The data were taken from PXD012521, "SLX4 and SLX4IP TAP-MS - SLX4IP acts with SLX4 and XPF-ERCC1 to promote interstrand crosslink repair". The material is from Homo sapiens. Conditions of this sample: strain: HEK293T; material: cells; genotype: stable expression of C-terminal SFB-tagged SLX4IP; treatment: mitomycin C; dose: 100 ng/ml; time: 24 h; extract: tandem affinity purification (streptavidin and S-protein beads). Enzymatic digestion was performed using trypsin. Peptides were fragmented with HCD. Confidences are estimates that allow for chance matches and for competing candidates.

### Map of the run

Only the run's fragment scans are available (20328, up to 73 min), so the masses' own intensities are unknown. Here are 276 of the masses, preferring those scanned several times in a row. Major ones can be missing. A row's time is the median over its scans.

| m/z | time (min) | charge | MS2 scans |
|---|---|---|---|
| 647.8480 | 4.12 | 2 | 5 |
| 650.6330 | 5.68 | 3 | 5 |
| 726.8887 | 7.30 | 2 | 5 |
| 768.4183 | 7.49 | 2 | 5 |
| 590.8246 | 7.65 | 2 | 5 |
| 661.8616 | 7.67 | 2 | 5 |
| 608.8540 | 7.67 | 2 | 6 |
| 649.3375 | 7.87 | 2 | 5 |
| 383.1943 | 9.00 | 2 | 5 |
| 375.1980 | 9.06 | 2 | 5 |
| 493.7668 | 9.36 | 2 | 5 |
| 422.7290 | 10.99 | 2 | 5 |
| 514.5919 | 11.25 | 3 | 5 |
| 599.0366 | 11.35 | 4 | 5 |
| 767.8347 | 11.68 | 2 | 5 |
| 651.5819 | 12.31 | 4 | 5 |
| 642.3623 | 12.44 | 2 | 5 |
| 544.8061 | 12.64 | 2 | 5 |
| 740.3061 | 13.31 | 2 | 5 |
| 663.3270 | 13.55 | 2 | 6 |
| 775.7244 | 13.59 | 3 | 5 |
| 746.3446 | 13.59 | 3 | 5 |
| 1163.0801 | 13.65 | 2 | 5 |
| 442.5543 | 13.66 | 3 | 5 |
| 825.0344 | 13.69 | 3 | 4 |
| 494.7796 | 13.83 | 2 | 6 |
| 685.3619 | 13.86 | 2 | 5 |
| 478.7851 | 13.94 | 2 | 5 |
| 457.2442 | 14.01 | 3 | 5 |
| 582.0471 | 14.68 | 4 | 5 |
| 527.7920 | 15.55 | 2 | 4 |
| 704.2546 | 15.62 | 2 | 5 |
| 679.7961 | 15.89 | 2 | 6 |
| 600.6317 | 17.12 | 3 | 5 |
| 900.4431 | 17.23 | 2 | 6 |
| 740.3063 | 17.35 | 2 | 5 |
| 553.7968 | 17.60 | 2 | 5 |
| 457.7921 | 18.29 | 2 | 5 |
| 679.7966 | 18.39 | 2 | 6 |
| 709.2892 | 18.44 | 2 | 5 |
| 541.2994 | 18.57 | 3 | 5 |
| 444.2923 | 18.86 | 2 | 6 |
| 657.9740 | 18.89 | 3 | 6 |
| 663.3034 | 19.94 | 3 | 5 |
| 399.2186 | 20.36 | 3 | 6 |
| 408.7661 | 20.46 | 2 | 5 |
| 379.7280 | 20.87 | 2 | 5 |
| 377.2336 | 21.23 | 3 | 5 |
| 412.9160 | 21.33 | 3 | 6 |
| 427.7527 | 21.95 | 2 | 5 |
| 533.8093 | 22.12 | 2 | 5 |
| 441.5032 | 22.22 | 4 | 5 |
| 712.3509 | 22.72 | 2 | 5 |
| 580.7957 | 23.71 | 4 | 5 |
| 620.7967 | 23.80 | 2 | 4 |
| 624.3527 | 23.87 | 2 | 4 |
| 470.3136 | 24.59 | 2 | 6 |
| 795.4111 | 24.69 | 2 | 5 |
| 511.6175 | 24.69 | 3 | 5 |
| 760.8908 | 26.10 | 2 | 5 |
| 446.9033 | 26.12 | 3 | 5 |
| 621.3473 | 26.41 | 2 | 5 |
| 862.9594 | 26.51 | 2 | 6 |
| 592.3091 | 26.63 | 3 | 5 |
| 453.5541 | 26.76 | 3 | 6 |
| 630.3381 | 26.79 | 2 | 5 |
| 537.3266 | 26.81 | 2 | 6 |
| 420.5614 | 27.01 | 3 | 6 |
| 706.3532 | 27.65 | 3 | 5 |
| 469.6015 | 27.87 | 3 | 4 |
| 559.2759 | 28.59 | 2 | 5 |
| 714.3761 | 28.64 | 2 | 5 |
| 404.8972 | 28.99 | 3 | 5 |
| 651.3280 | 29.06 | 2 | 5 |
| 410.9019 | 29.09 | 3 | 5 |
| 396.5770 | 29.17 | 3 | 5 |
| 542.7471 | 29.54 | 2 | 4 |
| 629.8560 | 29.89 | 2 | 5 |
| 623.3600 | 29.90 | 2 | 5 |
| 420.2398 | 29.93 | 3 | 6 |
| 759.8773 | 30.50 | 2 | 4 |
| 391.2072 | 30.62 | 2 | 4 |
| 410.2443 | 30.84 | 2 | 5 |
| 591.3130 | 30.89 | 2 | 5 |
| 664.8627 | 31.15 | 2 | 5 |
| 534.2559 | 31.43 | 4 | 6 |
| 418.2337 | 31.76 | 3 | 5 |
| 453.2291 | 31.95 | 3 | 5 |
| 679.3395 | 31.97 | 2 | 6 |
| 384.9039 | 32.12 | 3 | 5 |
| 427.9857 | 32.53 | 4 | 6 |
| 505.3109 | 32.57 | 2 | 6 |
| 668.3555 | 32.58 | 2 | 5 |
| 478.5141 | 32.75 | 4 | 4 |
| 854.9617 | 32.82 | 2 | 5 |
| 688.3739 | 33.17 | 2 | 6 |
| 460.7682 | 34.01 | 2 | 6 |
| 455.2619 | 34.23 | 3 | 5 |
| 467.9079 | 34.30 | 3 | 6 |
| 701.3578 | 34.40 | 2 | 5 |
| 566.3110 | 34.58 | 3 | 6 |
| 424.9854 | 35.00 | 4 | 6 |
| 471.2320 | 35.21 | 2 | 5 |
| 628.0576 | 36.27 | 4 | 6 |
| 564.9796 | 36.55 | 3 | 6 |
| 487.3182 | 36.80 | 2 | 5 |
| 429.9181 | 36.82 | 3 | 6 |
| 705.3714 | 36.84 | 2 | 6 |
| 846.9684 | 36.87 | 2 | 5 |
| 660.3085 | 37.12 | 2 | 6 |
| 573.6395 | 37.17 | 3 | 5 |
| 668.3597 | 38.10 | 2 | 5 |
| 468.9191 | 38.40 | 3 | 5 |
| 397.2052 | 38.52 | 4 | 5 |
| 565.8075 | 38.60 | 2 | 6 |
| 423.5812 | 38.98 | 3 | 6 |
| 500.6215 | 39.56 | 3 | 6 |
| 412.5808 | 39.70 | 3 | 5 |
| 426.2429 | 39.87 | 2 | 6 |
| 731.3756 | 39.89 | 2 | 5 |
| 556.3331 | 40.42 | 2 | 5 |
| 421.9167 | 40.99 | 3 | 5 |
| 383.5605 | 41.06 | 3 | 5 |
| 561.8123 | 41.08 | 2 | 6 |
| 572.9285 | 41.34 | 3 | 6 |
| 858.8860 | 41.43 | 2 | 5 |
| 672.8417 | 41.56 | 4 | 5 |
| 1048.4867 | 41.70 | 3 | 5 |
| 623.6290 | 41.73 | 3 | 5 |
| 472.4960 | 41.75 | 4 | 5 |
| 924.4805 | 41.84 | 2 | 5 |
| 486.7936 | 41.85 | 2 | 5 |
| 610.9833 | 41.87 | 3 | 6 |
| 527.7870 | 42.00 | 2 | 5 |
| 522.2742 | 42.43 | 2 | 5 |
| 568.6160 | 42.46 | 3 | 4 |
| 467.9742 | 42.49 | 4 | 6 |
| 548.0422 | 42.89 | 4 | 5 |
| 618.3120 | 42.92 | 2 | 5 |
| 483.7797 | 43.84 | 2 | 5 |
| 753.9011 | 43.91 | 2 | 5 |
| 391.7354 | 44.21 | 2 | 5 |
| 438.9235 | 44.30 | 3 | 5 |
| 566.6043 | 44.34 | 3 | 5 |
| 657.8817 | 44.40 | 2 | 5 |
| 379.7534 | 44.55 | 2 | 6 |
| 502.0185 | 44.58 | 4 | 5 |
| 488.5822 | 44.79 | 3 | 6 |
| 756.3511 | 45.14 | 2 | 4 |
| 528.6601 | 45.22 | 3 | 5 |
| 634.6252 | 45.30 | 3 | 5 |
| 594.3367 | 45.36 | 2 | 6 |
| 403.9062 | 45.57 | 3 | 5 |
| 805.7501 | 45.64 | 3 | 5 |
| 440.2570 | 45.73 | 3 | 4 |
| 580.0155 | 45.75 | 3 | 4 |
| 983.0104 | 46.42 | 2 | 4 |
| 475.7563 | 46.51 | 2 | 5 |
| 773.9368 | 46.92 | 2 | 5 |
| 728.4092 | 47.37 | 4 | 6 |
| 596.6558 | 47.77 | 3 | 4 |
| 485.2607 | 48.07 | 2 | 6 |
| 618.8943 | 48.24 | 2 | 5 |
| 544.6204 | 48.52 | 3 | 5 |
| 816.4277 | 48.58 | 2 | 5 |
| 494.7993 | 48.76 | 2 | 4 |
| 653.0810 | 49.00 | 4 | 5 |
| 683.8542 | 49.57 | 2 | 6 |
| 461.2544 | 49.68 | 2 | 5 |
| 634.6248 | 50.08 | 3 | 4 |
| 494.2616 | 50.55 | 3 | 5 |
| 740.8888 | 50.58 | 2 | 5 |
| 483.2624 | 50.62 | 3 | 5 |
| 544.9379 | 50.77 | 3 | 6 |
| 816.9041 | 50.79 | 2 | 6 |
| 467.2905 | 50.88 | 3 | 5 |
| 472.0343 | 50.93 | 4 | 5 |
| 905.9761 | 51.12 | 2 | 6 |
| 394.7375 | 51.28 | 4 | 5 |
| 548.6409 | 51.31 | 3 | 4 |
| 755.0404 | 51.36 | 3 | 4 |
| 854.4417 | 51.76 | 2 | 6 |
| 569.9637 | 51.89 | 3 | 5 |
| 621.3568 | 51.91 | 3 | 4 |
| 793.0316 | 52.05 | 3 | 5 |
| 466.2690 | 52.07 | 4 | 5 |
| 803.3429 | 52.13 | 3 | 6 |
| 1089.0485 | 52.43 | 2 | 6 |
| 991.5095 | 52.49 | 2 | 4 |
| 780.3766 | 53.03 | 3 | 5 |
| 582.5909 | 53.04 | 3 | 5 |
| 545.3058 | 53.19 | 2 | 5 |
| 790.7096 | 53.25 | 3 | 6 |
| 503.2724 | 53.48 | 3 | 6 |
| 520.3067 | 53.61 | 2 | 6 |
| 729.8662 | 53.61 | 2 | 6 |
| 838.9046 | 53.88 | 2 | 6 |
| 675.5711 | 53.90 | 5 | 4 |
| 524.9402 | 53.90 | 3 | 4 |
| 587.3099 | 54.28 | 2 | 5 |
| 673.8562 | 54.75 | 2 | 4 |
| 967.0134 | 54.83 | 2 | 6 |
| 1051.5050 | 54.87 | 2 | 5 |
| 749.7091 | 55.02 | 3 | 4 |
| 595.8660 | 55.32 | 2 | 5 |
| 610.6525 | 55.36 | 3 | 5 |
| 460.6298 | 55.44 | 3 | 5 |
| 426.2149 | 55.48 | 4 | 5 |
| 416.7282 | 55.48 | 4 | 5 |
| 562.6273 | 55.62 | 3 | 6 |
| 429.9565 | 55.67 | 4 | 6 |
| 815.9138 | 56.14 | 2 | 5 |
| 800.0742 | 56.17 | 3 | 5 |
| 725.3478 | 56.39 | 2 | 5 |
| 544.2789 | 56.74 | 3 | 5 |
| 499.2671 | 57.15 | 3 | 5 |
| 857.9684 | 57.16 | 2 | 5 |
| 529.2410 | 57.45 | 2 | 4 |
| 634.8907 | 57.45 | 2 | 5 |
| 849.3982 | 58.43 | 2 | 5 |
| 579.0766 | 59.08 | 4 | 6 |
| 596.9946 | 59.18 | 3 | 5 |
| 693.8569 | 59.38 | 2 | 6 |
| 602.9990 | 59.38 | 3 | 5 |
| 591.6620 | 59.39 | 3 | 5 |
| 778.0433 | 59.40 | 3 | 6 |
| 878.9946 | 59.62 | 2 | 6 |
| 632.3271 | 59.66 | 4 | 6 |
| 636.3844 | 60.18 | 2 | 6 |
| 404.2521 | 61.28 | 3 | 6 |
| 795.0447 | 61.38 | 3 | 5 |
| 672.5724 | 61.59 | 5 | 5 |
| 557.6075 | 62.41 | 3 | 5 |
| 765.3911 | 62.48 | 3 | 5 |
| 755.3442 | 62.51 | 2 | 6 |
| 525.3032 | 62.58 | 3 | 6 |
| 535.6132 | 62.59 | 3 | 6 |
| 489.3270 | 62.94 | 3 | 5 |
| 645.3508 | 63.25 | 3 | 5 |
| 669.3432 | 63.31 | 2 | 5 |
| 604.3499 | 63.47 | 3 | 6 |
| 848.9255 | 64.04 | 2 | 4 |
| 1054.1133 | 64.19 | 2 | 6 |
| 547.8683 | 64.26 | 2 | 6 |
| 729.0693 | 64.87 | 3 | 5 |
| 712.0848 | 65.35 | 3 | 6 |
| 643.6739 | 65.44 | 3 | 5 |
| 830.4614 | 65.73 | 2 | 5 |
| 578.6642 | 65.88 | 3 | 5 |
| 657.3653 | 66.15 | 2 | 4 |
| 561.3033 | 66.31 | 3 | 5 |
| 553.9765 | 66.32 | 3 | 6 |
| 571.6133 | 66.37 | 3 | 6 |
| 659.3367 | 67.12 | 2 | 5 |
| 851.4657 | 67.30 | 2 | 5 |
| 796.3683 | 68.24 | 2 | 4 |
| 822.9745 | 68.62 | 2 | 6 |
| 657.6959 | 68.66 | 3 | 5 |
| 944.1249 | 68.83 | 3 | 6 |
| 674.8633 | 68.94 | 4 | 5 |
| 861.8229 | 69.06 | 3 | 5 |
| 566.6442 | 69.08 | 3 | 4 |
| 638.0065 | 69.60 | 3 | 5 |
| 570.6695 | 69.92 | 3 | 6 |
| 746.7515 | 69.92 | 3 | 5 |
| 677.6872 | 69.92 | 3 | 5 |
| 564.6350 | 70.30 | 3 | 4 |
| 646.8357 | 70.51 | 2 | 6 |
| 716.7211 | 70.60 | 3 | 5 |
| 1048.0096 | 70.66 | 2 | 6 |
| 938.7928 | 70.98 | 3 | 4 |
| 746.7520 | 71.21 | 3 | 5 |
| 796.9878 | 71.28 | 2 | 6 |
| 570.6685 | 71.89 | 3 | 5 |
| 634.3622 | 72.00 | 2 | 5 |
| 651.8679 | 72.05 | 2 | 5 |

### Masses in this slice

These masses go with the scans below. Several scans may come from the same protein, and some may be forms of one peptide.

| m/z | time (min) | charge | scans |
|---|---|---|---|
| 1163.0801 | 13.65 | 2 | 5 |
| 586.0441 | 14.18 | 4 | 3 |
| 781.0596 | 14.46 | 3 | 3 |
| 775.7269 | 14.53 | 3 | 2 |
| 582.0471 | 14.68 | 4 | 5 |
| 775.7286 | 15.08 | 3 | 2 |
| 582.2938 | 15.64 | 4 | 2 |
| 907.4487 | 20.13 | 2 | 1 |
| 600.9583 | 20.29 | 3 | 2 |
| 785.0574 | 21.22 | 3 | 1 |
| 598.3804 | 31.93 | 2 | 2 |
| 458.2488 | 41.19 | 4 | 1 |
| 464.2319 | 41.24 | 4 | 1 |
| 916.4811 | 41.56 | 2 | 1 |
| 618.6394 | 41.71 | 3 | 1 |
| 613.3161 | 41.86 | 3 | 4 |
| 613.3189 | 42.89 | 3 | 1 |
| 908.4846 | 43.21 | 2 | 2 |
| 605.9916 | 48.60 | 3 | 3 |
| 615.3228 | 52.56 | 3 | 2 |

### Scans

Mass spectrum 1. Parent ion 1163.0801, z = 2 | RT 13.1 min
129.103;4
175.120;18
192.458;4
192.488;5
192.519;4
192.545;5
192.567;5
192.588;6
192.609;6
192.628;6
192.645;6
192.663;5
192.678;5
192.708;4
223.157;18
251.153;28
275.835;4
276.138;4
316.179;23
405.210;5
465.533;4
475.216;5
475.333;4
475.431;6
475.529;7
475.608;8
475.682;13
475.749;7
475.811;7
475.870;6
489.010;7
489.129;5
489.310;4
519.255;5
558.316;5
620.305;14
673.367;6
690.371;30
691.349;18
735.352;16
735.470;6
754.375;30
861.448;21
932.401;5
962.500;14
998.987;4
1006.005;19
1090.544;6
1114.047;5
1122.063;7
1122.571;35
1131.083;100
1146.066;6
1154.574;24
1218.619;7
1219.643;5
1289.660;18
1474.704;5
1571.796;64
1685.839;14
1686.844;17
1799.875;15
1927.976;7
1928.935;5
Assigned peaks:
175.120: y(1) +R
405.210: y(3) +TE
519.255: y(4) +N
620.305: y(5) +T
691.349: y(6) +A
861.448: y(8) +GL
962.500: y(9) +T
1090.544: y(10) +Q
1218.619: y(11) +Q
1289.660: y(12) +A
1571.796: y(15) +PGQ
1685.839: y(16) +N
1799.875: y(17) +N
1927.976: y(18) +K
251.153: b(2) +HL
754.375: b(6)
690.371: b(6)-CH4SO
223.157: a(2)
1131.083: parent-CH4SO^2+
1154.574: parent-NH3^2+
276.138: int(M[+15.9949]K)
1686.844: y(16) 13C
Proposed peptide: HLM[+15.9949]KNNPGQAQQTGLATNTER
Match confidence: confident, 99%
Source protein: Protein SLX4IP (SLX4IP, Q5VYV7)

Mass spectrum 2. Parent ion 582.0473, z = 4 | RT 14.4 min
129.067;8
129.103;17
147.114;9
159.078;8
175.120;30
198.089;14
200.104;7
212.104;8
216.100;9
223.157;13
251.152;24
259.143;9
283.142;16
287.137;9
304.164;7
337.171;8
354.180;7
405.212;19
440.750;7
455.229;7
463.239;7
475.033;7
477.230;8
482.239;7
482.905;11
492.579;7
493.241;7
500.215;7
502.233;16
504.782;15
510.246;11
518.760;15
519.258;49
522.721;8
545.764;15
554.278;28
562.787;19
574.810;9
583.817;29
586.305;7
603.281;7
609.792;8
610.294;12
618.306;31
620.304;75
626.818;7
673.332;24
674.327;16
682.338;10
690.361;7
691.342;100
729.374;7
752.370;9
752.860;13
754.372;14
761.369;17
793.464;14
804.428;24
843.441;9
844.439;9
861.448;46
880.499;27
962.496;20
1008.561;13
The same neutral mass as scan 1, in a different charge state. Shared peaks include scan 1's b(6), y(1), y(3), y(4), y(5), y(6), y(8) and y(9).
Assigned peaks:
175.120: y(1) +R
304.164: y(2) +E
405.212: y(3) +T
519.258: y(4) +N
620.304: y(5) +T
691.342: y(6) +A
804.428: y(7) +L
861.448: y(8) +G
962.496: y(9) +T
251.152: b(2) +HL
754.372: b(6)
518.760: b(9)^2+ +PGQ
554.278: b(10)^2+ +A
618.306: b(11)^2+ +Q
682.338: b(12)^2+ +Q
455.229: b(12)^3+
761.369: b(14)^2+ +TG
287.137: y(2)-NH3
502.233: y(4)-NH3
603.281: y(5)-NH3
673.332: y(6)-H2O
337.171: y(6)-H2O^2+
843.441: y(8)-H2O
510.246: b(9)-NH3^2+
545.764: b(10)-NH3^2+
609.792: b(11)-NH3^2+
752.370: b(14)-H2O^2+
752.860: b(14)-NH3^2+
223.157: a(2)
159.078: int(TG)
198.089: int(TN-H2O)
200.104: int(QA)
212.104: int(NP)
216.100: int(TN)
283.142: int(PGQ)
354.180: int(PGQA)
482.239: int(PGQAQ)
844.439: y(8)-H2O 13C
Proposed peptide: HLM[+15.9949]KNNPGQAQQTGLATNTER
Match confidence: confident, 99%
Source protein: Protein SLX4IP (SLX4IP, Q5VYV7)

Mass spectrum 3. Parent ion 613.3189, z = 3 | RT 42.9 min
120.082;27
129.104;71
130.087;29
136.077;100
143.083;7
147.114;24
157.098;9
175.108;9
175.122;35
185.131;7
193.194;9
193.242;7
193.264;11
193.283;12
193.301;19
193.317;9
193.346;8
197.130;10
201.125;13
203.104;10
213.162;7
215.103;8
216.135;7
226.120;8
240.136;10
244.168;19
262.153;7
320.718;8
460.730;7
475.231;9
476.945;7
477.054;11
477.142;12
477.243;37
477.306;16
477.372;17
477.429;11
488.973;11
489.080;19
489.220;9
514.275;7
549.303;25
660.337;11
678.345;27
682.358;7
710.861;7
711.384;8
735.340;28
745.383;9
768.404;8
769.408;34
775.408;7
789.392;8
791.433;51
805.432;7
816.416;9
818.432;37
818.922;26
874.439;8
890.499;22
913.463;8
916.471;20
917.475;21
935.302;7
Assigned peaks:
175.122: y(1) +R
262.153: y(2) +S
549.303: y(5) +SLS
678.345: y(6) +E
791.433: y(7) +L
890.499: y(8) +V
514.275: y(9)^2+ +H
710.861: y(12)^2+ +E[+21.9819]EL
818.432: y(14)^2+ +SK
203.104: b(2) +TT
745.383: b(13)^2+
660.337: y(6)-H2O
175.108: a(2)
Proposed peptide: TTSKEELHVLESLSSR with a sodium ion in place of a proton (+21.982 Da); the site is not settled
Match confidence: probable, 90%
Source protein: Protein SLX4IP (SLX4IP, Q5VYV7)

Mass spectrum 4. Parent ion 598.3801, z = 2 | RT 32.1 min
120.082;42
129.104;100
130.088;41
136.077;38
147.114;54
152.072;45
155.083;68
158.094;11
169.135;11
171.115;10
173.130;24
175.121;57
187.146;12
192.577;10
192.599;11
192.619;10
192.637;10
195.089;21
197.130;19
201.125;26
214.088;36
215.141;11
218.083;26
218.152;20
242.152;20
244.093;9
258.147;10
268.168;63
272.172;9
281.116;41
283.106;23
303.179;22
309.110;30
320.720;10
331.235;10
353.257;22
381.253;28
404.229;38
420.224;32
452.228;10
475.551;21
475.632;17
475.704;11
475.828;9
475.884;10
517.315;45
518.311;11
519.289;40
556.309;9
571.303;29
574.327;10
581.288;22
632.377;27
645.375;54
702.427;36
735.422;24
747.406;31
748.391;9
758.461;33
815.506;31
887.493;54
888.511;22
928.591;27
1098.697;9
Assigned peaks:
147.114: y(1) +K
218.152: y(2) +A
331.235: y(3) +L
574.327: y(5) +QD
702.427: y(6) +K
815.506: y(7) +L
928.591: y(8) +L
1098.697: y(10) +GL
155.083: b(2) +PG
268.168: b(3) +L
381.253: b(4) +L
129.104: y(1)-H2O
130.088: y(1)-NH3
201.125: y(2)-NH3
556.309: y(5)-H2O
353.257: a(4)
Proposed peptide: PGLLLKQDLAK
Match confidence: confident, 99%
Source protein: Protein SLX4IP (SLX4IP, Q5VYV7)

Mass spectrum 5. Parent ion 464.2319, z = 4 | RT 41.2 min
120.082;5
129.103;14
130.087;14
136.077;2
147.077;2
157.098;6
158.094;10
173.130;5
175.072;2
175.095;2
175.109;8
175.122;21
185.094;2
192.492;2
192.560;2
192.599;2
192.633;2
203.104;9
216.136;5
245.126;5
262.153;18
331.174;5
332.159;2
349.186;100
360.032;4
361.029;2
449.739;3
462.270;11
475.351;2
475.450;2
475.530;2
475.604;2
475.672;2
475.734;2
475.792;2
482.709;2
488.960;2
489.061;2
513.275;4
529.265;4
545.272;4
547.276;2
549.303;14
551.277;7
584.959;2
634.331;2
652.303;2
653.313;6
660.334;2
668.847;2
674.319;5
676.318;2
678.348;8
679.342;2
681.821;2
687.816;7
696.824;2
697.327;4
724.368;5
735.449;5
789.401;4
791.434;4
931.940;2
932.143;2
Assigned peaks: no ion series assigned
Proposed peptide: not identified

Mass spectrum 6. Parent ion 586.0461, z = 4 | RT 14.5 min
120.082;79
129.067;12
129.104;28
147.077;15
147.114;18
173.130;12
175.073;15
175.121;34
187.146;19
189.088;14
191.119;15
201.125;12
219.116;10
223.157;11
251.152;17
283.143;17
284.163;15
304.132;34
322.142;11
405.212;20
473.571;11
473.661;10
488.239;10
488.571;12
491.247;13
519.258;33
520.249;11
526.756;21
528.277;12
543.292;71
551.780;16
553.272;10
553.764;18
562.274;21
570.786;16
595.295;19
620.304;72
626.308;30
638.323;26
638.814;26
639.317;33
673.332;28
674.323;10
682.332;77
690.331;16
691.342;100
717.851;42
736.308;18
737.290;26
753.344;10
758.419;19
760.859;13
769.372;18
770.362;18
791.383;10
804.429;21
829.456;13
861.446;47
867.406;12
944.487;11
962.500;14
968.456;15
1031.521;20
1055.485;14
Compared with scan 2, this peptide measures about 16.00 Da heavier. Shared peaks include that scan's y(1), y(3), y(4), y(5), y(6), y(7), y(8) and y(9). Shifted by that mass, divided by the ion's charge: scan 2's b(6) to 770.362, b(9)^2+ to 526.756, b(10)^2+ to 562.274, b(11)^2+ to 626.308, b(12)^2+ to 690.331.
Assigned peaks:
175.121: y(1) +R
405.212: y(3) +TE
519.258: y(4) +N
620.304: y(5) +T
691.342: y(6) +A
804.429: y(7) +L
861.446: y(8) +G
962.500: y(9) +T
551.780: y(20)^4+
251.152: b(2) +HL
770.362: b(6)
526.756: b(9)^2+ +PGQ
562.274: b(10)^2+ +A
626.308: b(11)^2+ +Q
690.331: b(12)^2+ +Q
769.372: b(14)^2+ +TG
673.332: y(6)-H2O
674.323: y(6)-NH3
944.487: y(9)-H2O
753.344: b(6)-NH3
553.272: b(10)-H2O^2+
553.764: b(10)-NH3^2+
760.859: b(14)-NH3^2+
223.157: a(2)
283.143: int(PGQ)
Proposed peptide: HLM[+31.9898]KNNPGQAQQTGLATNTER
Match confidence: probable, 85%
Source protein: Protein SLX4IP (SLX4IP, Q5VYV7)

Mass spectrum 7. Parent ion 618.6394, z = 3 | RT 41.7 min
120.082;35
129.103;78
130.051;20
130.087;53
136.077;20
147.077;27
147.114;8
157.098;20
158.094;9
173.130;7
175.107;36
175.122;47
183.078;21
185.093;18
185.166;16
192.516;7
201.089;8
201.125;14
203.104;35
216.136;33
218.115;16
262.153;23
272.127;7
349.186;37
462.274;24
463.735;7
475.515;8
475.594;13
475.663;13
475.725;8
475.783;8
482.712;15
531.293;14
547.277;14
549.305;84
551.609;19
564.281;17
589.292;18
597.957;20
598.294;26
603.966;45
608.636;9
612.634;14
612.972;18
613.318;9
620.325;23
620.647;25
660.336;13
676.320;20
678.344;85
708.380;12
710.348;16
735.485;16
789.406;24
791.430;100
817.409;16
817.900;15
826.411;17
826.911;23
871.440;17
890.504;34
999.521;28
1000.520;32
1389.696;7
Assigned peaks: no ion series assigned
Proposed peptide: no confident match

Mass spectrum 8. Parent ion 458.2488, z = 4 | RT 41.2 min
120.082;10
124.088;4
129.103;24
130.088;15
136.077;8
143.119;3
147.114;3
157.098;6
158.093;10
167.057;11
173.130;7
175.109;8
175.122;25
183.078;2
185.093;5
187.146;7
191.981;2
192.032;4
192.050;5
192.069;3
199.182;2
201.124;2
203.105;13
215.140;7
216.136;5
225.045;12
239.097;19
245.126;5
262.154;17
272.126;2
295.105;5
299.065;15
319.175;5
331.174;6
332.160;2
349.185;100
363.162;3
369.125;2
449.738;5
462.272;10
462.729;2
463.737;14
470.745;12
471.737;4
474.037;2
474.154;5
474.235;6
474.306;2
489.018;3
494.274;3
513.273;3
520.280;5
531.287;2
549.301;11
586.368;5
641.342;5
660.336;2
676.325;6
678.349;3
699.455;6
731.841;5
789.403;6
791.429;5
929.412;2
Assigned peaks: no ion series assigned
Proposed peptide: unassigned

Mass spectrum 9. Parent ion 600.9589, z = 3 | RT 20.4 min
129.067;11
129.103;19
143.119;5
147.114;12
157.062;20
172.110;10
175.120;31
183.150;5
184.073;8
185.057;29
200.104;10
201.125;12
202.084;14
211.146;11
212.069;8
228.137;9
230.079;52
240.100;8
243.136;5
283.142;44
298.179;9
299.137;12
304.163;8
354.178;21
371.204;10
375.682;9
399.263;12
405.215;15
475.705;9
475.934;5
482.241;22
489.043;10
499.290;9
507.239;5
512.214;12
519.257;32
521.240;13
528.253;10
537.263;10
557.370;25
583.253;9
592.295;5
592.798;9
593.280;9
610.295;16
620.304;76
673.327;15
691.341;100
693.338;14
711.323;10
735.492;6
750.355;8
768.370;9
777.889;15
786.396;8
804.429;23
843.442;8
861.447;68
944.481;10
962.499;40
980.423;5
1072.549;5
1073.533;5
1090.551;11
Against scan 1, this peptide measures about 524.29 Da lighter. Shared peaks include scan 1's y(1), y(3), y(4), y(5), y(6), y(8), y(9) and y(10). Moved by the same mass: that scan's b(6) to 230.079 (b(2) here).
Assigned peaks:
175.120: y(1) +R
304.163: y(2) +E
405.215: y(3) +T
519.257: y(4) +N
620.304: y(5) +T
691.341: y(6) +A
804.429: y(7) +L
861.447: y(8) +G
962.499: y(9) +T
1090.551: y(10) +Q
786.396: y(15)^2+
230.079: b(2) +NN[+0.9840]
512.214: b(5) +PGQ
583.253: b(6) +A
673.327: y(6)-H2O
843.442: y(8)-H2O
944.481: y(9)-H2O
1072.549: y(10)-H2O
1073.533: y(10)-NH3
777.889: y(15)-NH3^2+
212.069: b(2)-H2O
980.423: b(10)-NH3
202.084: a(2)
299.137: a(3)
172.110: int(QA-CO)
200.104: int(QA)
283.142: int(PGQ)
354.178: int(PGQA)
482.241: int(PGQAQ)
610.295: int(PGQAQQ)
Proposed peptide: NN[+0.9840]PGQAQQTGLATNTER
Match confidence: possible, 60%
Could also be: N[+0.9840]NPGQAQQTGLATNTER (unlikely, 35%)
The peaks do not settle the modification site.
Source protein: Protein SLX4IP (SLX4IP, Q5VYV7)

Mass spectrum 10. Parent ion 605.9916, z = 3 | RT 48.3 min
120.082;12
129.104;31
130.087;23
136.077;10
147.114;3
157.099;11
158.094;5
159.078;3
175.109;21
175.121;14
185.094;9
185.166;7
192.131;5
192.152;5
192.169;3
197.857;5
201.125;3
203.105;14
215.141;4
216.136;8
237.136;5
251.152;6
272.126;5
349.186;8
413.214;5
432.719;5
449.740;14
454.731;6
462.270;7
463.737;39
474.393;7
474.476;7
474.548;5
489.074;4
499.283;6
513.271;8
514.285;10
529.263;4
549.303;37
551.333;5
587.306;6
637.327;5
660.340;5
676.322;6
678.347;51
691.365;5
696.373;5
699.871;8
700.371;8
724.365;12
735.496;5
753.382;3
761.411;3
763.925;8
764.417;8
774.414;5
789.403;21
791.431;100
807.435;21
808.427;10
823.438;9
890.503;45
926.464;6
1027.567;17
Against scan 3, the neutral mass is about 21.98 Da lighter. Recurring here: that scan's b(2), y(1), y(5), y(6), y(7), y(8) and y(9)^2+. Shifted by that mass, divided by the ion's charge: scan 3's y(12)^2+ to 699.871, y(14)^2+ to 807.435.
Assigned peaks:
175.121: y(1) +R
349.186: y(3) +SS
462.270: y(4) +L
549.303: y(5) +S
678.347: y(6) +E
791.431: y(7) +L
890.503: y(8) +V
1027.567: y(9) +H
514.285: y(9)^2+
699.871: y(12)^2+ +EEL
763.925: y(13)^2+ +K
807.435: y(14)^2+ +S
203.105: b(2) +TT
676.322: b(6)
789.403: b(7) +L
926.464: b(8) +H
463.737: b(8)^2+
513.271: b(9)^2+ +V
158.094: y(1)-NH3
660.340: y(6)-H2O
774.414: y(7)-NH3
691.365: y(12)-NH3^2+
185.094: b(2)-H2O
272.126: b(3)-H2O
529.263: b(5)-H2O
454.731: b(8)-H2O^2+
175.109: a(2)
761.411: a(7)
201.125: int(SL)
216.136: int(SK)
237.136: int(HV)
251.152: int(LH)
700.371: y(12)^2+ 13C
Proposed peptide: TTSKEELHVLESLSSR
Match confidence: confident, 99%
Source protein: Protein SLX4IP (SLX4IP, Q5VYV7)

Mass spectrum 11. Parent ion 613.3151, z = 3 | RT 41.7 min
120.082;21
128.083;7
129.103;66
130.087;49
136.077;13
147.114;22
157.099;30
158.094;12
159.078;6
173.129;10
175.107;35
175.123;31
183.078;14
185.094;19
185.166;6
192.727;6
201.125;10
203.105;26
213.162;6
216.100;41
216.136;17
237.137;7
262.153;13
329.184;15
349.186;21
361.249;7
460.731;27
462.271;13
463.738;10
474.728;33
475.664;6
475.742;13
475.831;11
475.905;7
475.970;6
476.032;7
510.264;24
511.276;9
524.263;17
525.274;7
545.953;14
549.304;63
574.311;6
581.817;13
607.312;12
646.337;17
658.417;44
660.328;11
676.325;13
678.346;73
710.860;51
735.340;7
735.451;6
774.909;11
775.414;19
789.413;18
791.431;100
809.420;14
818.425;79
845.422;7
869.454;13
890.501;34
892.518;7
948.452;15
Assigned peaks: no ion series assigned
Proposed peptide: unassigned

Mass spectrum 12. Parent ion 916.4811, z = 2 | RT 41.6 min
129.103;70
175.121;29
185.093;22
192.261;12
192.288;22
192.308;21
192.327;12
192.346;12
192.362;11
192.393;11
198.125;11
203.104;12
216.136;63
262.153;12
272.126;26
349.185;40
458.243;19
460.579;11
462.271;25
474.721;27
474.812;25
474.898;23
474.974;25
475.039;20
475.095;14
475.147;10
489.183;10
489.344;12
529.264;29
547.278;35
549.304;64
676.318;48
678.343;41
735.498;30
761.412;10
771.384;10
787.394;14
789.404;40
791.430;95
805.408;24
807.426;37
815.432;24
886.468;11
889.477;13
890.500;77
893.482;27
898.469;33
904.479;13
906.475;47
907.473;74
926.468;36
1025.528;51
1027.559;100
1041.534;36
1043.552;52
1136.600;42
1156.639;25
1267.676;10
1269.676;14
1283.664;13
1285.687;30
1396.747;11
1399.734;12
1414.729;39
Compared with scan 10, this peptide measures about 15.99 Da heavier. Recurring here: that scan's b(7), y(1), y(3), y(4), y(5), y(6), y(7) and y(8). Moved by the same mass, divided by the ion's charge: scan 10's y(9) to 1043.552, y(14)^2+ to 815.432.
Assigned peaks:
175.121: y(1) +R
262.153: y(2) +S
349.185: y(3) +S
462.271: y(4) +L
549.304: y(5) +S
678.343: y(6) +E
791.430: y(7) +L
890.500: y(8) +V
1043.552: y(9) +H[+15.9949]
1156.639: y(10) +L
1285.687: y(11) +E
1414.729: y(12) +E
815.432: y(14)^2+ +SK
203.104: b(2) +TT
547.278: b(5) +SKE
676.318: b(6) +E
789.404: b(7) +L
1041.534: b(9) +H[+15.9949]V
1283.664: b(11) +LE
1267.676: y(11)-H2O
185.093: b(2)-H2O
272.126: b(3)-H2O
529.264: b(5)-H2O
1136.600: b(10)-H2O
761.412: a(7)
907.473: parent-H2O^2+
198.125: int(SK-H2O)
216.136: int(SK)
Proposed peptide: TTSKEELH[+15.9949]VLESLSSR
Match confidence: likely, 75%
Source protein: Protein SLX4IP (SLX4IP, Q5VYV7), if the peptide is right

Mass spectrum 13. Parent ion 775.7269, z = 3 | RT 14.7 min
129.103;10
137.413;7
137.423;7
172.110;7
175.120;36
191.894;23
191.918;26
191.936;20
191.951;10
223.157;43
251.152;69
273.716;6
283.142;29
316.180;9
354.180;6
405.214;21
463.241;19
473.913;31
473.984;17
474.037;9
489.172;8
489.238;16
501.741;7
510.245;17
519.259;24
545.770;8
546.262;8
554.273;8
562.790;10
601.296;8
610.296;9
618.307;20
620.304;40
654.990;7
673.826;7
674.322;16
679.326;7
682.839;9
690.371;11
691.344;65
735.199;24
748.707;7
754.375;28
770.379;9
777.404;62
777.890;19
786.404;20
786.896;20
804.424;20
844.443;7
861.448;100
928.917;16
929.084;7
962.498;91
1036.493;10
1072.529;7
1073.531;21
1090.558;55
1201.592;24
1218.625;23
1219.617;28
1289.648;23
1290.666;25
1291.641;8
Same neutral mass as scan 2, in a different charge state and at about the same time. The peaks in common include scan 2's y(1), y(3), y(4), y(5), y(6), y(7), y(8) and y(9).
Assigned peaks:
175.120: y(1) +R
405.214: y(3) +TE
519.259: y(4) +N
620.304: y(5) +T
691.344: y(6) +A
804.424: y(7) +L
861.448: y(8) +G
962.498: y(9) +T
1090.558: y(10) +Q
1218.625: y(11) +Q
1289.648: y(12) +A
786.404: y(15)^2+ +PGQ
251.152: b(2) +HL
754.375: b(6)
1036.493: b(9) +PGQ
554.273: b(10)^2+ +A
618.307: b(11)^2+ +Q
674.322: y(6)-NH3
1072.529: y(10)-H2O
1073.531: y(10)-NH3
1201.592: y(11)-NH3
601.296: y(11)-NH3^2+
777.404: y(15)-H2O^2+
777.890: y(15)-NH3^2+
690.371: b(6)-CH4SO
510.245: b(9)-NH3^2+
545.770: b(10)-NH3^2+
673.826: b(12)-NH3^2+
844.443: b(16)-H2O^2+
223.157: a(2)
283.142: int(PGQ)
354.180: int(PGQA)
610.296: int(PGQAQQ)
Proposed peptide: HLM[+15.9949]KNNPGQAQQTGLATNTER
Match confidence: confident, 99%
Source protein: Protein SLX4IP (SLX4IP, Q5VYV7)

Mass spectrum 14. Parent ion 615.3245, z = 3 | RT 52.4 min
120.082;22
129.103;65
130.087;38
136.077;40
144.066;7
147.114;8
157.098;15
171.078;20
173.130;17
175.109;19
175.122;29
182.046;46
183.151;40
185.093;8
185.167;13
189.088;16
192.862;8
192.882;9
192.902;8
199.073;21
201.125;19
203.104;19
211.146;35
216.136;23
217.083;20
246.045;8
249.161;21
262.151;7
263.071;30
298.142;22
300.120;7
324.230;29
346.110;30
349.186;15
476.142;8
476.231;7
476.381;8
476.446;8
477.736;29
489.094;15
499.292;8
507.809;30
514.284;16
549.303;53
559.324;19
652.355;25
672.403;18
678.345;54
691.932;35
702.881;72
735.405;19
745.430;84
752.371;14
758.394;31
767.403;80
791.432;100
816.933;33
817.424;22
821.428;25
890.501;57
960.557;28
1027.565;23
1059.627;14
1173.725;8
Against scan 10, this peptide measures about 28.00 Da heavier. Shared peaks include scan 10's y(1), y(3), y(5), y(6), y(7), y(8), y(9) and y(9)^2+. Moved by the same mass, divided by the ion's charge: scan 10's b(8)^2+ to 477.736, y(14)^2+ to 821.428.
Assigned peaks:
175.122: y(1) +R
262.151: y(2) +S
349.186: y(3) +S
549.303: y(5) +SL
678.345: y(6) +E
791.432: y(7) +L
890.501: y(8) +V
1027.565: y(9) +H
514.284: y(9)^2+
821.428: y(14)^2+
203.104: b(2) +TT
477.736: b(8)^2+
185.093: b(2)-H2O
300.120: b(3)-H2O
175.109: a(2)
Proposed peptide: TTS[+27.9949]KEELHVLESLSSR
Match confidence: likely, 70%
Could also be: TTSK[+27.9949]EELHVLESLSSR (unlikely, 20%)
The peaks do not settle the modification site.
Source protein: Protein SLX4IP (SLX4IP, Q5VYV7)

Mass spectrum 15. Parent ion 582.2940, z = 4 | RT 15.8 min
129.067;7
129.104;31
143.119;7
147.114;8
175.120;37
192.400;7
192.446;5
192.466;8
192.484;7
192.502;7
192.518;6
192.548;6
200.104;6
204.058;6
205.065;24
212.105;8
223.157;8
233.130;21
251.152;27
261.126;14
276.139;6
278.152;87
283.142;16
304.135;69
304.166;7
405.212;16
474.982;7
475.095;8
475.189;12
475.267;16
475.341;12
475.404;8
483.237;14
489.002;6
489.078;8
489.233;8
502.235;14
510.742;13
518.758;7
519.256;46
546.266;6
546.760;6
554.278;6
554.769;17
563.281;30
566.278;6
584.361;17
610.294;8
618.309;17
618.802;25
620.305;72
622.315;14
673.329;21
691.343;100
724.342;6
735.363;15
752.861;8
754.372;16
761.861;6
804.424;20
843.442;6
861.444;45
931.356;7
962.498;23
Assigned peaks:
175.120: y(1) +R
304.166: y(2) +E
405.212: y(3) +T
519.256: y(4) +N
620.305: y(5) +T
691.343: y(6) +A
804.424: y(7) +L
861.444: y(8) +G
962.498: y(9) +T
251.152: b(2) +HL
754.372: b(6)
518.758: b(9)^2+ +PGQ
554.278: b(10)^2+ +A
618.309: b(11)^2+ +Q
502.235: y(4)-NH3
673.329: y(6)-H2O
843.442: y(8)-H2O
622.315: b(5)-H2O
724.342: b(13)-NH3^2+
752.861: b(14)-NH3^2+
223.157: a(2)
200.104: int(QA)
212.105: int(NP)
276.139: int(M[+15.9949]K)
283.142: int(PGQ)
Proposed peptide: HLM[+15.9949]KNNPGQAQQTGLATNTER as its M+1 isotope
Match confidence: possible, 40%
Could also be: HLM[+15.9949]KNNPGQAQQ[+0.9840]TGLATNTER (unlikely, 20%); HLM[+15.9949]KNNPGQAQ[+0.9840]QTGLATNTER (unlikely, 20%)
Source protein: Protein SLX4IP (SLX4IP, Q5VYV7), if the peptide is right

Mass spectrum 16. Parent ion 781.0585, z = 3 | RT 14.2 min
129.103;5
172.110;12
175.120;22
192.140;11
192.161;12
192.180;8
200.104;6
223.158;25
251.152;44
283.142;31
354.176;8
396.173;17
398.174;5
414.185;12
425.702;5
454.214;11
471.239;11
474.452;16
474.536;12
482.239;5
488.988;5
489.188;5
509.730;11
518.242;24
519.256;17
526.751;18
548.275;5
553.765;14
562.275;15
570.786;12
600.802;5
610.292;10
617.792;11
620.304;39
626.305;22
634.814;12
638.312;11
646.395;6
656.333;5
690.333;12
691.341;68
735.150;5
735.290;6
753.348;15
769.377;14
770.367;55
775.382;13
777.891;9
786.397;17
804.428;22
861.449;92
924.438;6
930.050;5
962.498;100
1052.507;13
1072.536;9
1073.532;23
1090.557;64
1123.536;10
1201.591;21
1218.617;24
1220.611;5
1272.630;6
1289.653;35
Same neutral mass as scan 6, at another charge and at about the same time. The peaks in common include that scan's b(12)^2+, y(1), y(4), y(5), y(6), y(7), y(8) and y(9).
Assigned peaks:
175.120: y(1) +R
519.256: y(4) +NTE
620.304: y(5) +T
691.341: y(6) +A
804.428: y(7) +L
861.449: y(8) +G
962.498: y(9) +T
1090.557: y(10) +Q
1218.617: y(11) +Q
1289.653: y(12) +A
786.397: y(15)^2+ +PGQ
251.152: b(2) +HL
414.185: b(3) +M[+31.9898]
770.367: b(6) +KNN
924.438: b(8) +PG
1052.507: b(9) +Q
526.751: b(9)^2+
1123.536: b(10) +A
562.275: b(10)^2+
626.305: b(11)^2+ +Q
690.333: b(12)^2+ +Q
1072.536: y(10)-H2O
1073.532: y(10)-NH3
1201.591: y(11)-NH3
600.802: y(11)-H2O^2+
1272.630: y(12)-NH3
777.891: y(15)-NH3^2+
396.173: b(3)-H2O
638.312: b(5)-H2O
753.348: b(6)-NH3
425.702: b(7)-NH3^2+
454.214: b(8)-NH3^2+
518.242: b(9)-NH3^2+
553.765: b(10)-NH3^2+
617.792: b(11)-NH3^2+
223.158: a(2)
775.382: parent-NH3^3+
172.110: int(QA-CO)
200.104: int(QA)
283.142: int(PGQ)
482.239: int(PGQAQ)
Proposed peptide: HLM[+31.9898]KNNPGQAQQTGLATNTER
Match confidence: probable, 85%
Source protein: Protein SLX4IP (SLX4IP, Q5VYV7)

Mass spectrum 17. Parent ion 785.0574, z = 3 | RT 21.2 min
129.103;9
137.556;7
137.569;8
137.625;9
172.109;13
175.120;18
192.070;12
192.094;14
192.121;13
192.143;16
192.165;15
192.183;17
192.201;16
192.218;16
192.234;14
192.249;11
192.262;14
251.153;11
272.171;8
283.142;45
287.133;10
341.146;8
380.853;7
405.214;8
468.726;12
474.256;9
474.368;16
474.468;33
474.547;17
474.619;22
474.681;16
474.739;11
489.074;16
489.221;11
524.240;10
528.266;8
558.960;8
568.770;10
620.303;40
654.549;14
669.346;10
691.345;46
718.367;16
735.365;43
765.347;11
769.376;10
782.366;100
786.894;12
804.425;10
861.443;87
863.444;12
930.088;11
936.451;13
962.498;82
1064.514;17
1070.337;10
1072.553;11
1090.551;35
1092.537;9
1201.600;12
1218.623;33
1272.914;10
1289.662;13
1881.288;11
Against scan 2, the neutral mass is about 27.99 Da heavier. Shared peaks include that scan's b(2), y(1), y(3), y(5), y(6), y(7), y(8) and y(9). Shifted by that mass: that scan's b(6) to 782.366.
Assigned peaks:
175.120: y(1) +R
405.214: y(3) +TE
620.303: y(5) +TN
691.345: y(6) +A
804.425: y(7) +L
861.443: y(8) +G
962.498: y(9) +T
1090.551: y(10) +Q
1218.623: y(11) +Q
1289.662: y(12) +A
251.153: b(2) +HL
782.366: b(6)
936.451: b(8) +PG
468.726: b(8)^2+
1064.514: b(9) +Q
287.133: y(2)-NH3
1072.553: y(10)-H2O
1201.600: y(11)-NH3
718.367: b(6)-CH4SO
765.347: b(6)-NH3
524.240: b(9)-NH3^2+
283.142: int(PGQ)
Proposed peptide: HLM[+15.9949]K[+27.9949]NNPGQAQQTGLATNTER
Match confidence: probable, 90%
Source protein: Protein SLX4IP (SLX4IP, Q5VYV7)

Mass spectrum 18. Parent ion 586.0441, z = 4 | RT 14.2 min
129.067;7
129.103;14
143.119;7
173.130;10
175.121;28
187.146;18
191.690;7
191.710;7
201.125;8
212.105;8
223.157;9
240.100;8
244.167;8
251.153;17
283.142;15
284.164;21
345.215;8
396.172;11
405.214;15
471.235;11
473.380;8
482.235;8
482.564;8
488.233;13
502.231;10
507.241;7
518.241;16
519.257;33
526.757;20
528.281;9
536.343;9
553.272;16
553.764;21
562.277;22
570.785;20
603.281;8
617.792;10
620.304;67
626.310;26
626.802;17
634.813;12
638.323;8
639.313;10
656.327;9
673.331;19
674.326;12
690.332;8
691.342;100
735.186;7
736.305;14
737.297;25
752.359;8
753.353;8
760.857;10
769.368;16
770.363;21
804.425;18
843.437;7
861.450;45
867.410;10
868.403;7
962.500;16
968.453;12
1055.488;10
Same neutral mass as scan 16, at another charge and at about the same time. The peaks in common include scan 16's b(12)^2+, y(1), y(4), y(5), y(6), y(7), y(8) and y(9).
Assigned peaks:
175.121: y(1) +R
405.214: y(3) +TE
519.257: y(4) +N
620.304: y(5) +T
691.342: y(6) +A
804.425: y(7) +L
861.450: y(8) +G
962.500: y(9) +T
251.153: b(2) +HL
656.327: b(5) +M[+31.9898]KN
770.363: b(6) +N
867.410: b(7) +P
526.757: b(9)^2+ +GQ
562.277: b(10)^2+ +A
626.310: b(11)^2+ +Q
690.332: b(12)^2+ +Q
769.368: b(14)^2+ +TG
502.231: y(4)-NH3
603.281: y(5)-NH3
673.331: y(6)-H2O
674.326: y(6)-NH3
843.437: y(8)-H2O
396.172: b(3)-H2O
638.323: b(5)-H2O
752.359: b(6)-H2O
753.353: b(6)-NH3
518.241: b(9)-NH3^2+
553.272: b(10)-H2O^2+
553.764: b(10)-NH3^2+
617.792: b(11)-NH3^2+
760.857: b(14)-NH3^2+
223.157: a(2)
212.105: int(NP)
283.142: int(PGQ)
Proposed peptide: HLM[+31.9898]KNNPGQAQQTGLATNTER
Match confidence: probable, 85%
Source protein: Protein SLX4IP (SLX4IP, Q5VYV7)

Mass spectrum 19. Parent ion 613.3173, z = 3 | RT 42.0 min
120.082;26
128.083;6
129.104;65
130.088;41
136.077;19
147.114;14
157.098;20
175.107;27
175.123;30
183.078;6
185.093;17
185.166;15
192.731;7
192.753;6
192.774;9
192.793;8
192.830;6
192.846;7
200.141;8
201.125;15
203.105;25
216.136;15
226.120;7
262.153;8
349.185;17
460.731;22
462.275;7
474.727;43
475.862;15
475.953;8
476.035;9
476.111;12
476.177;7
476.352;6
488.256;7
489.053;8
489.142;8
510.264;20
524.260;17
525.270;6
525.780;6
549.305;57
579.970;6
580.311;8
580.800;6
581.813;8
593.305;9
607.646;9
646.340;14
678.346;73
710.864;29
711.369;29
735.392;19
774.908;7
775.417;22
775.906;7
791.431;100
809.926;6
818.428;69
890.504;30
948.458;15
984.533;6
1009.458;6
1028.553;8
Assigned peaks: no ion series assigned
Proposed peptide: unidentified

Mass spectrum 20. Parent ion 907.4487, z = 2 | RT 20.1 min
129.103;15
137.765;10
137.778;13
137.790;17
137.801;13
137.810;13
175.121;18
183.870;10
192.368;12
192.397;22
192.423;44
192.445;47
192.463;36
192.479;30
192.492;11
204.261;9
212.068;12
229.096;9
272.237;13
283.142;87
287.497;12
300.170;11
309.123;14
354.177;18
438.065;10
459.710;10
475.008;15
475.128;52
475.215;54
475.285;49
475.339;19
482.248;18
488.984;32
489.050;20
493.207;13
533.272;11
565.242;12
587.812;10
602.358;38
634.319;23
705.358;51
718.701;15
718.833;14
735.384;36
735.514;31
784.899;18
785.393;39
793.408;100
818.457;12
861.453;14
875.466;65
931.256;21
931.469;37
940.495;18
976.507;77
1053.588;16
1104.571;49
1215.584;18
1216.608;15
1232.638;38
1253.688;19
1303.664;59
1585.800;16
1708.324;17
Assigned peaks:
175.121: y(1) +R
533.272: y(4) +NTE[+14.0157]
634.319: y(5) +T
705.358: y(6) +A
875.466: y(8) +GL
976.507: y(9) +T
1104.571: y(10) +Q
1232.638: y(11) +Q
1303.664: y(12) +A
1585.800: y(15) +PGQ
793.408: y(15)^2+
229.096: b(2) +NN
300.170: y(2)-H2O
784.899: y(15)-NH3^2+
212.068: b(2)-NH3
309.123: b(3)-NH3
565.242: b(6)-NH3
283.142: int(PGQ)
354.177: int(PGQA)
Proposed peptide: NNPGQAQQTGLATNTE[+14.0157]R
Match confidence: probable, 85%
Source protein: Protein SLX4IP (SLX4IP, Q5VYV7)

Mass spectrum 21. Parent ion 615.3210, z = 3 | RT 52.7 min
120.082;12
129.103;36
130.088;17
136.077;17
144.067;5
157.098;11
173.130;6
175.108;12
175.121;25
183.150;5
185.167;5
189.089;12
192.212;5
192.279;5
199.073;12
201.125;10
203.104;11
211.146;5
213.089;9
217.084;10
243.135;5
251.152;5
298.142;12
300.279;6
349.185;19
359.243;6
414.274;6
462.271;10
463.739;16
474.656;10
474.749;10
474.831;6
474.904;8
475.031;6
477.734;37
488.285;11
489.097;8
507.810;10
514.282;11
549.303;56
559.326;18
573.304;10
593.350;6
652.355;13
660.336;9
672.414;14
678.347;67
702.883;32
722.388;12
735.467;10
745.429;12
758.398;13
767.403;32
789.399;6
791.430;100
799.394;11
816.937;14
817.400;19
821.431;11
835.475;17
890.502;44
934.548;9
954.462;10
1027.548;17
Compared with scan 10, this peptide measures about 27.99 Da heavier. The peaks in common include that scan's y(1), y(3), y(4), y(5), y(6), y(7), y(8) and y(9)^2+. Shifted by that mass, divided by the ion's charge: that scan's b(7) to 817.400, b(8) to 954.462, b(8)^2+ to 477.734, y(14)^2+ to 821.431.
Assigned peaks:
175.121: y(1) +R
349.185: y(3) +SS
462.271: y(4) +L
549.303: y(5) +S
678.347: y(6) +E
791.430: y(7) +L
890.502: y(8) +V
514.282: y(9)^2+ +H
821.431: y(14)^2+
203.104: b(2) +TT
817.400: b(7)
954.462: b(8) +H
477.734: b(8)^2+
660.336: y(6)-H2O
799.394: b(7)-H2O
175.108: a(2)
173.130: int(SL-CO)
189.089: int(TS[+27.9949]-CO)
199.073: int(TS[+27.9949]-H2O)
201.125: int(SL)
217.084: int(TS[+27.9949])
243.135: int(EL)
251.152: int(LH)
Proposed peptide: TTS[+27.9949]KEELHVLESLSSR
Match confidence: likely, 70%
Could also be: [+27.9949]-TTSKEELHVLESLSSR (unlikely, 10%)
The peaks do not settle the modification site.
Source protein: Protein SLX4IP (SLX4IP, Q5VYV7), if the peptide is right

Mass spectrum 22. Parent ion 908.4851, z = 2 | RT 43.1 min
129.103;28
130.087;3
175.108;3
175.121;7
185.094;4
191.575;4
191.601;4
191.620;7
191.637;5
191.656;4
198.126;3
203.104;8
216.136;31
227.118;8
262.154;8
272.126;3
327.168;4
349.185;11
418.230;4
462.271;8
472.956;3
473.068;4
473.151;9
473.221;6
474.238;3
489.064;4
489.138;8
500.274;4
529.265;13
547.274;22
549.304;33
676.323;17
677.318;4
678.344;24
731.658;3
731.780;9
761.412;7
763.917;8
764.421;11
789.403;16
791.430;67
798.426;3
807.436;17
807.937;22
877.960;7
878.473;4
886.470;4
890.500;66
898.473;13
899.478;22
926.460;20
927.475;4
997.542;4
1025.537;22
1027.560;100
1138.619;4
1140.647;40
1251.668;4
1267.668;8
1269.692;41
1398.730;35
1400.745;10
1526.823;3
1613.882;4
The same neutral mass as scan 10, at another charge, but 5 min earlier. Shared peaks include that scan's y(4), y(5), y(6), y(7), y(8), y(9), y(13)^2+ and y(14)^2+.
Assigned peaks:
175.121: y(1) +R
262.154: y(2) +S
349.185: y(3) +S
462.271: y(4) +L
549.304: y(5) +S
678.344: y(6) +E
791.430: y(7) +L
890.500: y(8) +V
1027.560: y(9) +H
1140.647: y(10) +L
1269.692: y(11) +E
1398.730: y(12) +E
1526.823: y(13) +K
763.917: y(13)^2+
1613.882: y(14) +S
807.436: y(14)^2+
203.104: b(2) +TT
418.230: b(4) +SK
547.274: b(5) +E
676.323: b(6) +E
789.403: b(7) +L
926.460: b(8) +H
1025.537: b(9) +V
1138.619: b(10) +L
1267.668: b(11) +E
1251.668: y(11)-H2O
798.426: y(14)-H2O^2+
185.094: b(2)-H2O
272.126: b(3)-H2O
529.265: b(5)-H2O
175.108: a(2)
761.412: a(7)
898.473: a(8)
997.542: a(9)
899.478: parent-H2O^2+
198.126: int(SK-H2O)
216.136: int(SK)
500.274: int(KEEL)
764.421: y(13)^2+ 13C
807.937: y(14)^2+ 13C
Proposed peptide: TTSKEELHVLESLSSR
Match confidence: confident, 99%
Source protein: Protein SLX4IP (SLX4IP, Q5VYV7)

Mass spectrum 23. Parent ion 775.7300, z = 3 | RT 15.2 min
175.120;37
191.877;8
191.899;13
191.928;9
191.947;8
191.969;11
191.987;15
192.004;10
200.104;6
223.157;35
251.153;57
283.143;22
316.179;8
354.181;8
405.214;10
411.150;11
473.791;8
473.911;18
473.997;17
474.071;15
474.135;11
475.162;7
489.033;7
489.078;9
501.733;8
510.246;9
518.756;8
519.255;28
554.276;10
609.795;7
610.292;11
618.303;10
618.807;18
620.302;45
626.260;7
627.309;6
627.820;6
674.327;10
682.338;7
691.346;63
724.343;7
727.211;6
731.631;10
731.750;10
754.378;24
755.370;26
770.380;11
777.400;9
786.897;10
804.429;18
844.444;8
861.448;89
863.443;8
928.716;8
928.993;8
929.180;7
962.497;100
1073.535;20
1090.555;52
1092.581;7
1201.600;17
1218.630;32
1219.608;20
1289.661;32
The same neutral mass as scan 2, in a different charge state. Shared peaks include scan 2's y(1), y(3), y(4), y(5), y(6), y(7), y(8) and y(9).
Assigned peaks:
175.120: y(1) +R
405.214: y(3) +TE
519.255: y(4) +N
620.302: y(5) +T
691.346: y(6) +A
804.429: y(7) +L
861.448: y(8) +G
962.497: y(9) +T
1090.555: y(10) +Q
1218.630: y(11) +Q
1289.661: y(12) +A
251.153: b(2) +HL
754.378: b(6)
518.756: b(9)^2+ +PGQ
554.276: b(10)^2+ +A
618.303: b(11)^2+ +Q
682.338: b(12)^2+ +Q
674.327: y(6)-NH3
1073.535: y(10)-NH3
1201.600: y(11)-NH3
777.400: y(15)-H2O^2+
510.246: b(9)-NH3^2+
609.795: b(11)-NH3^2+
724.343: b(13)-NH3^2+
844.444: b(16)-H2O^2+
223.157: a(2)
200.104: int(QA)
283.143: int(PGQ)
354.181: int(PGQA)
610.292: b(11)-NH3^2+ 13C
Proposed peptide: HLM[+15.9949]KNNPGQAQQTGLATNTER
Match confidence: probable, 90%
Source protein: Protein SLX4IP (SLX4IP, Q5VYV7)

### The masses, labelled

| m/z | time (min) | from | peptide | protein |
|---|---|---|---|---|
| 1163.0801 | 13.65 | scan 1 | HLM[+15.9949]KNNPGQAQQTGLATNTER | SLX4IP |
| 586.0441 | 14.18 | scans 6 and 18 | HLM[+31.9898]KNNPGQAQQTGLATNTER | SLX4IP |
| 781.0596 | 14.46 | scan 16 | HLM[+31.9898]KNNPGQAQQTGLATNTER | SLX4IP |
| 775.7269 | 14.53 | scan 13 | HLM[+15.9949]KNNPGQAQQTGLATNTER | SLX4IP |
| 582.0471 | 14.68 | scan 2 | HLM[+15.9949]KNNPGQAQQTGLATNTER | SLX4IP |
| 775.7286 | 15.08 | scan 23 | HLM[+15.9949]KNNPGQAQQTGLATNTER | SLX4IP |
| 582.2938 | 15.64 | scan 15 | HLM[+15.9949]KNNPGQAQQTGLATNTER as its M+1 isotope (only a guess) | SLX4IP, if the peptide is right |
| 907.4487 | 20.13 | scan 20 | NNPGQAQQTGLATNTE[+14.0157]R | SLX4IP |
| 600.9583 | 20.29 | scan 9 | NN[+0.9840]PGQAQQTGLATNTER (site uncertain) | SLX4IP |
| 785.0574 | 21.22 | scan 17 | HLM[+15.9949]K[+27.9949]NNPGQAQQTGLATNTER | SLX4IP |
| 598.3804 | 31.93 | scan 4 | PGLLLKQDLAK | SLX4IP |
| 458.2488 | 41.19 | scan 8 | unknown | - |
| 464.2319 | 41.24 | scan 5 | unknown | - |
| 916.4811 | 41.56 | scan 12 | TTSKEELH[+15.9949]VLESLSSR (uncertain) | SLX4IP, if the peptide is right |
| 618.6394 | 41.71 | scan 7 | unknown | - |
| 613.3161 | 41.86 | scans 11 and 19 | unknown | - |
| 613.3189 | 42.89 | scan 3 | TTSKEELHVLESLSSR with a sodium ion in place of a proton (+21.982 Da) (unlocalised) | SLX4IP |
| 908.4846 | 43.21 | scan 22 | TTSKEELHVLESLSSR | SLX4IP |
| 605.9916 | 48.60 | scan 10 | TTSKEELHVLESLSSR | SLX4IP |
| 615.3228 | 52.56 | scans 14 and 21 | TTS[+27.9949]KEELHVLESLSSR (site uncertain) | SLX4IP |

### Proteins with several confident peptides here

- Scans 1, 2, 3, 4, 6, 9, 10, 13, 14, 16, 17, 18, 20, 22 and 23: 4 peptides of Protein SLX4IP (SLX4IP, Q5VYV7). These scans cover residues 342-389 of its 408 residues. Scans 12, 15 and 21 may belong here too.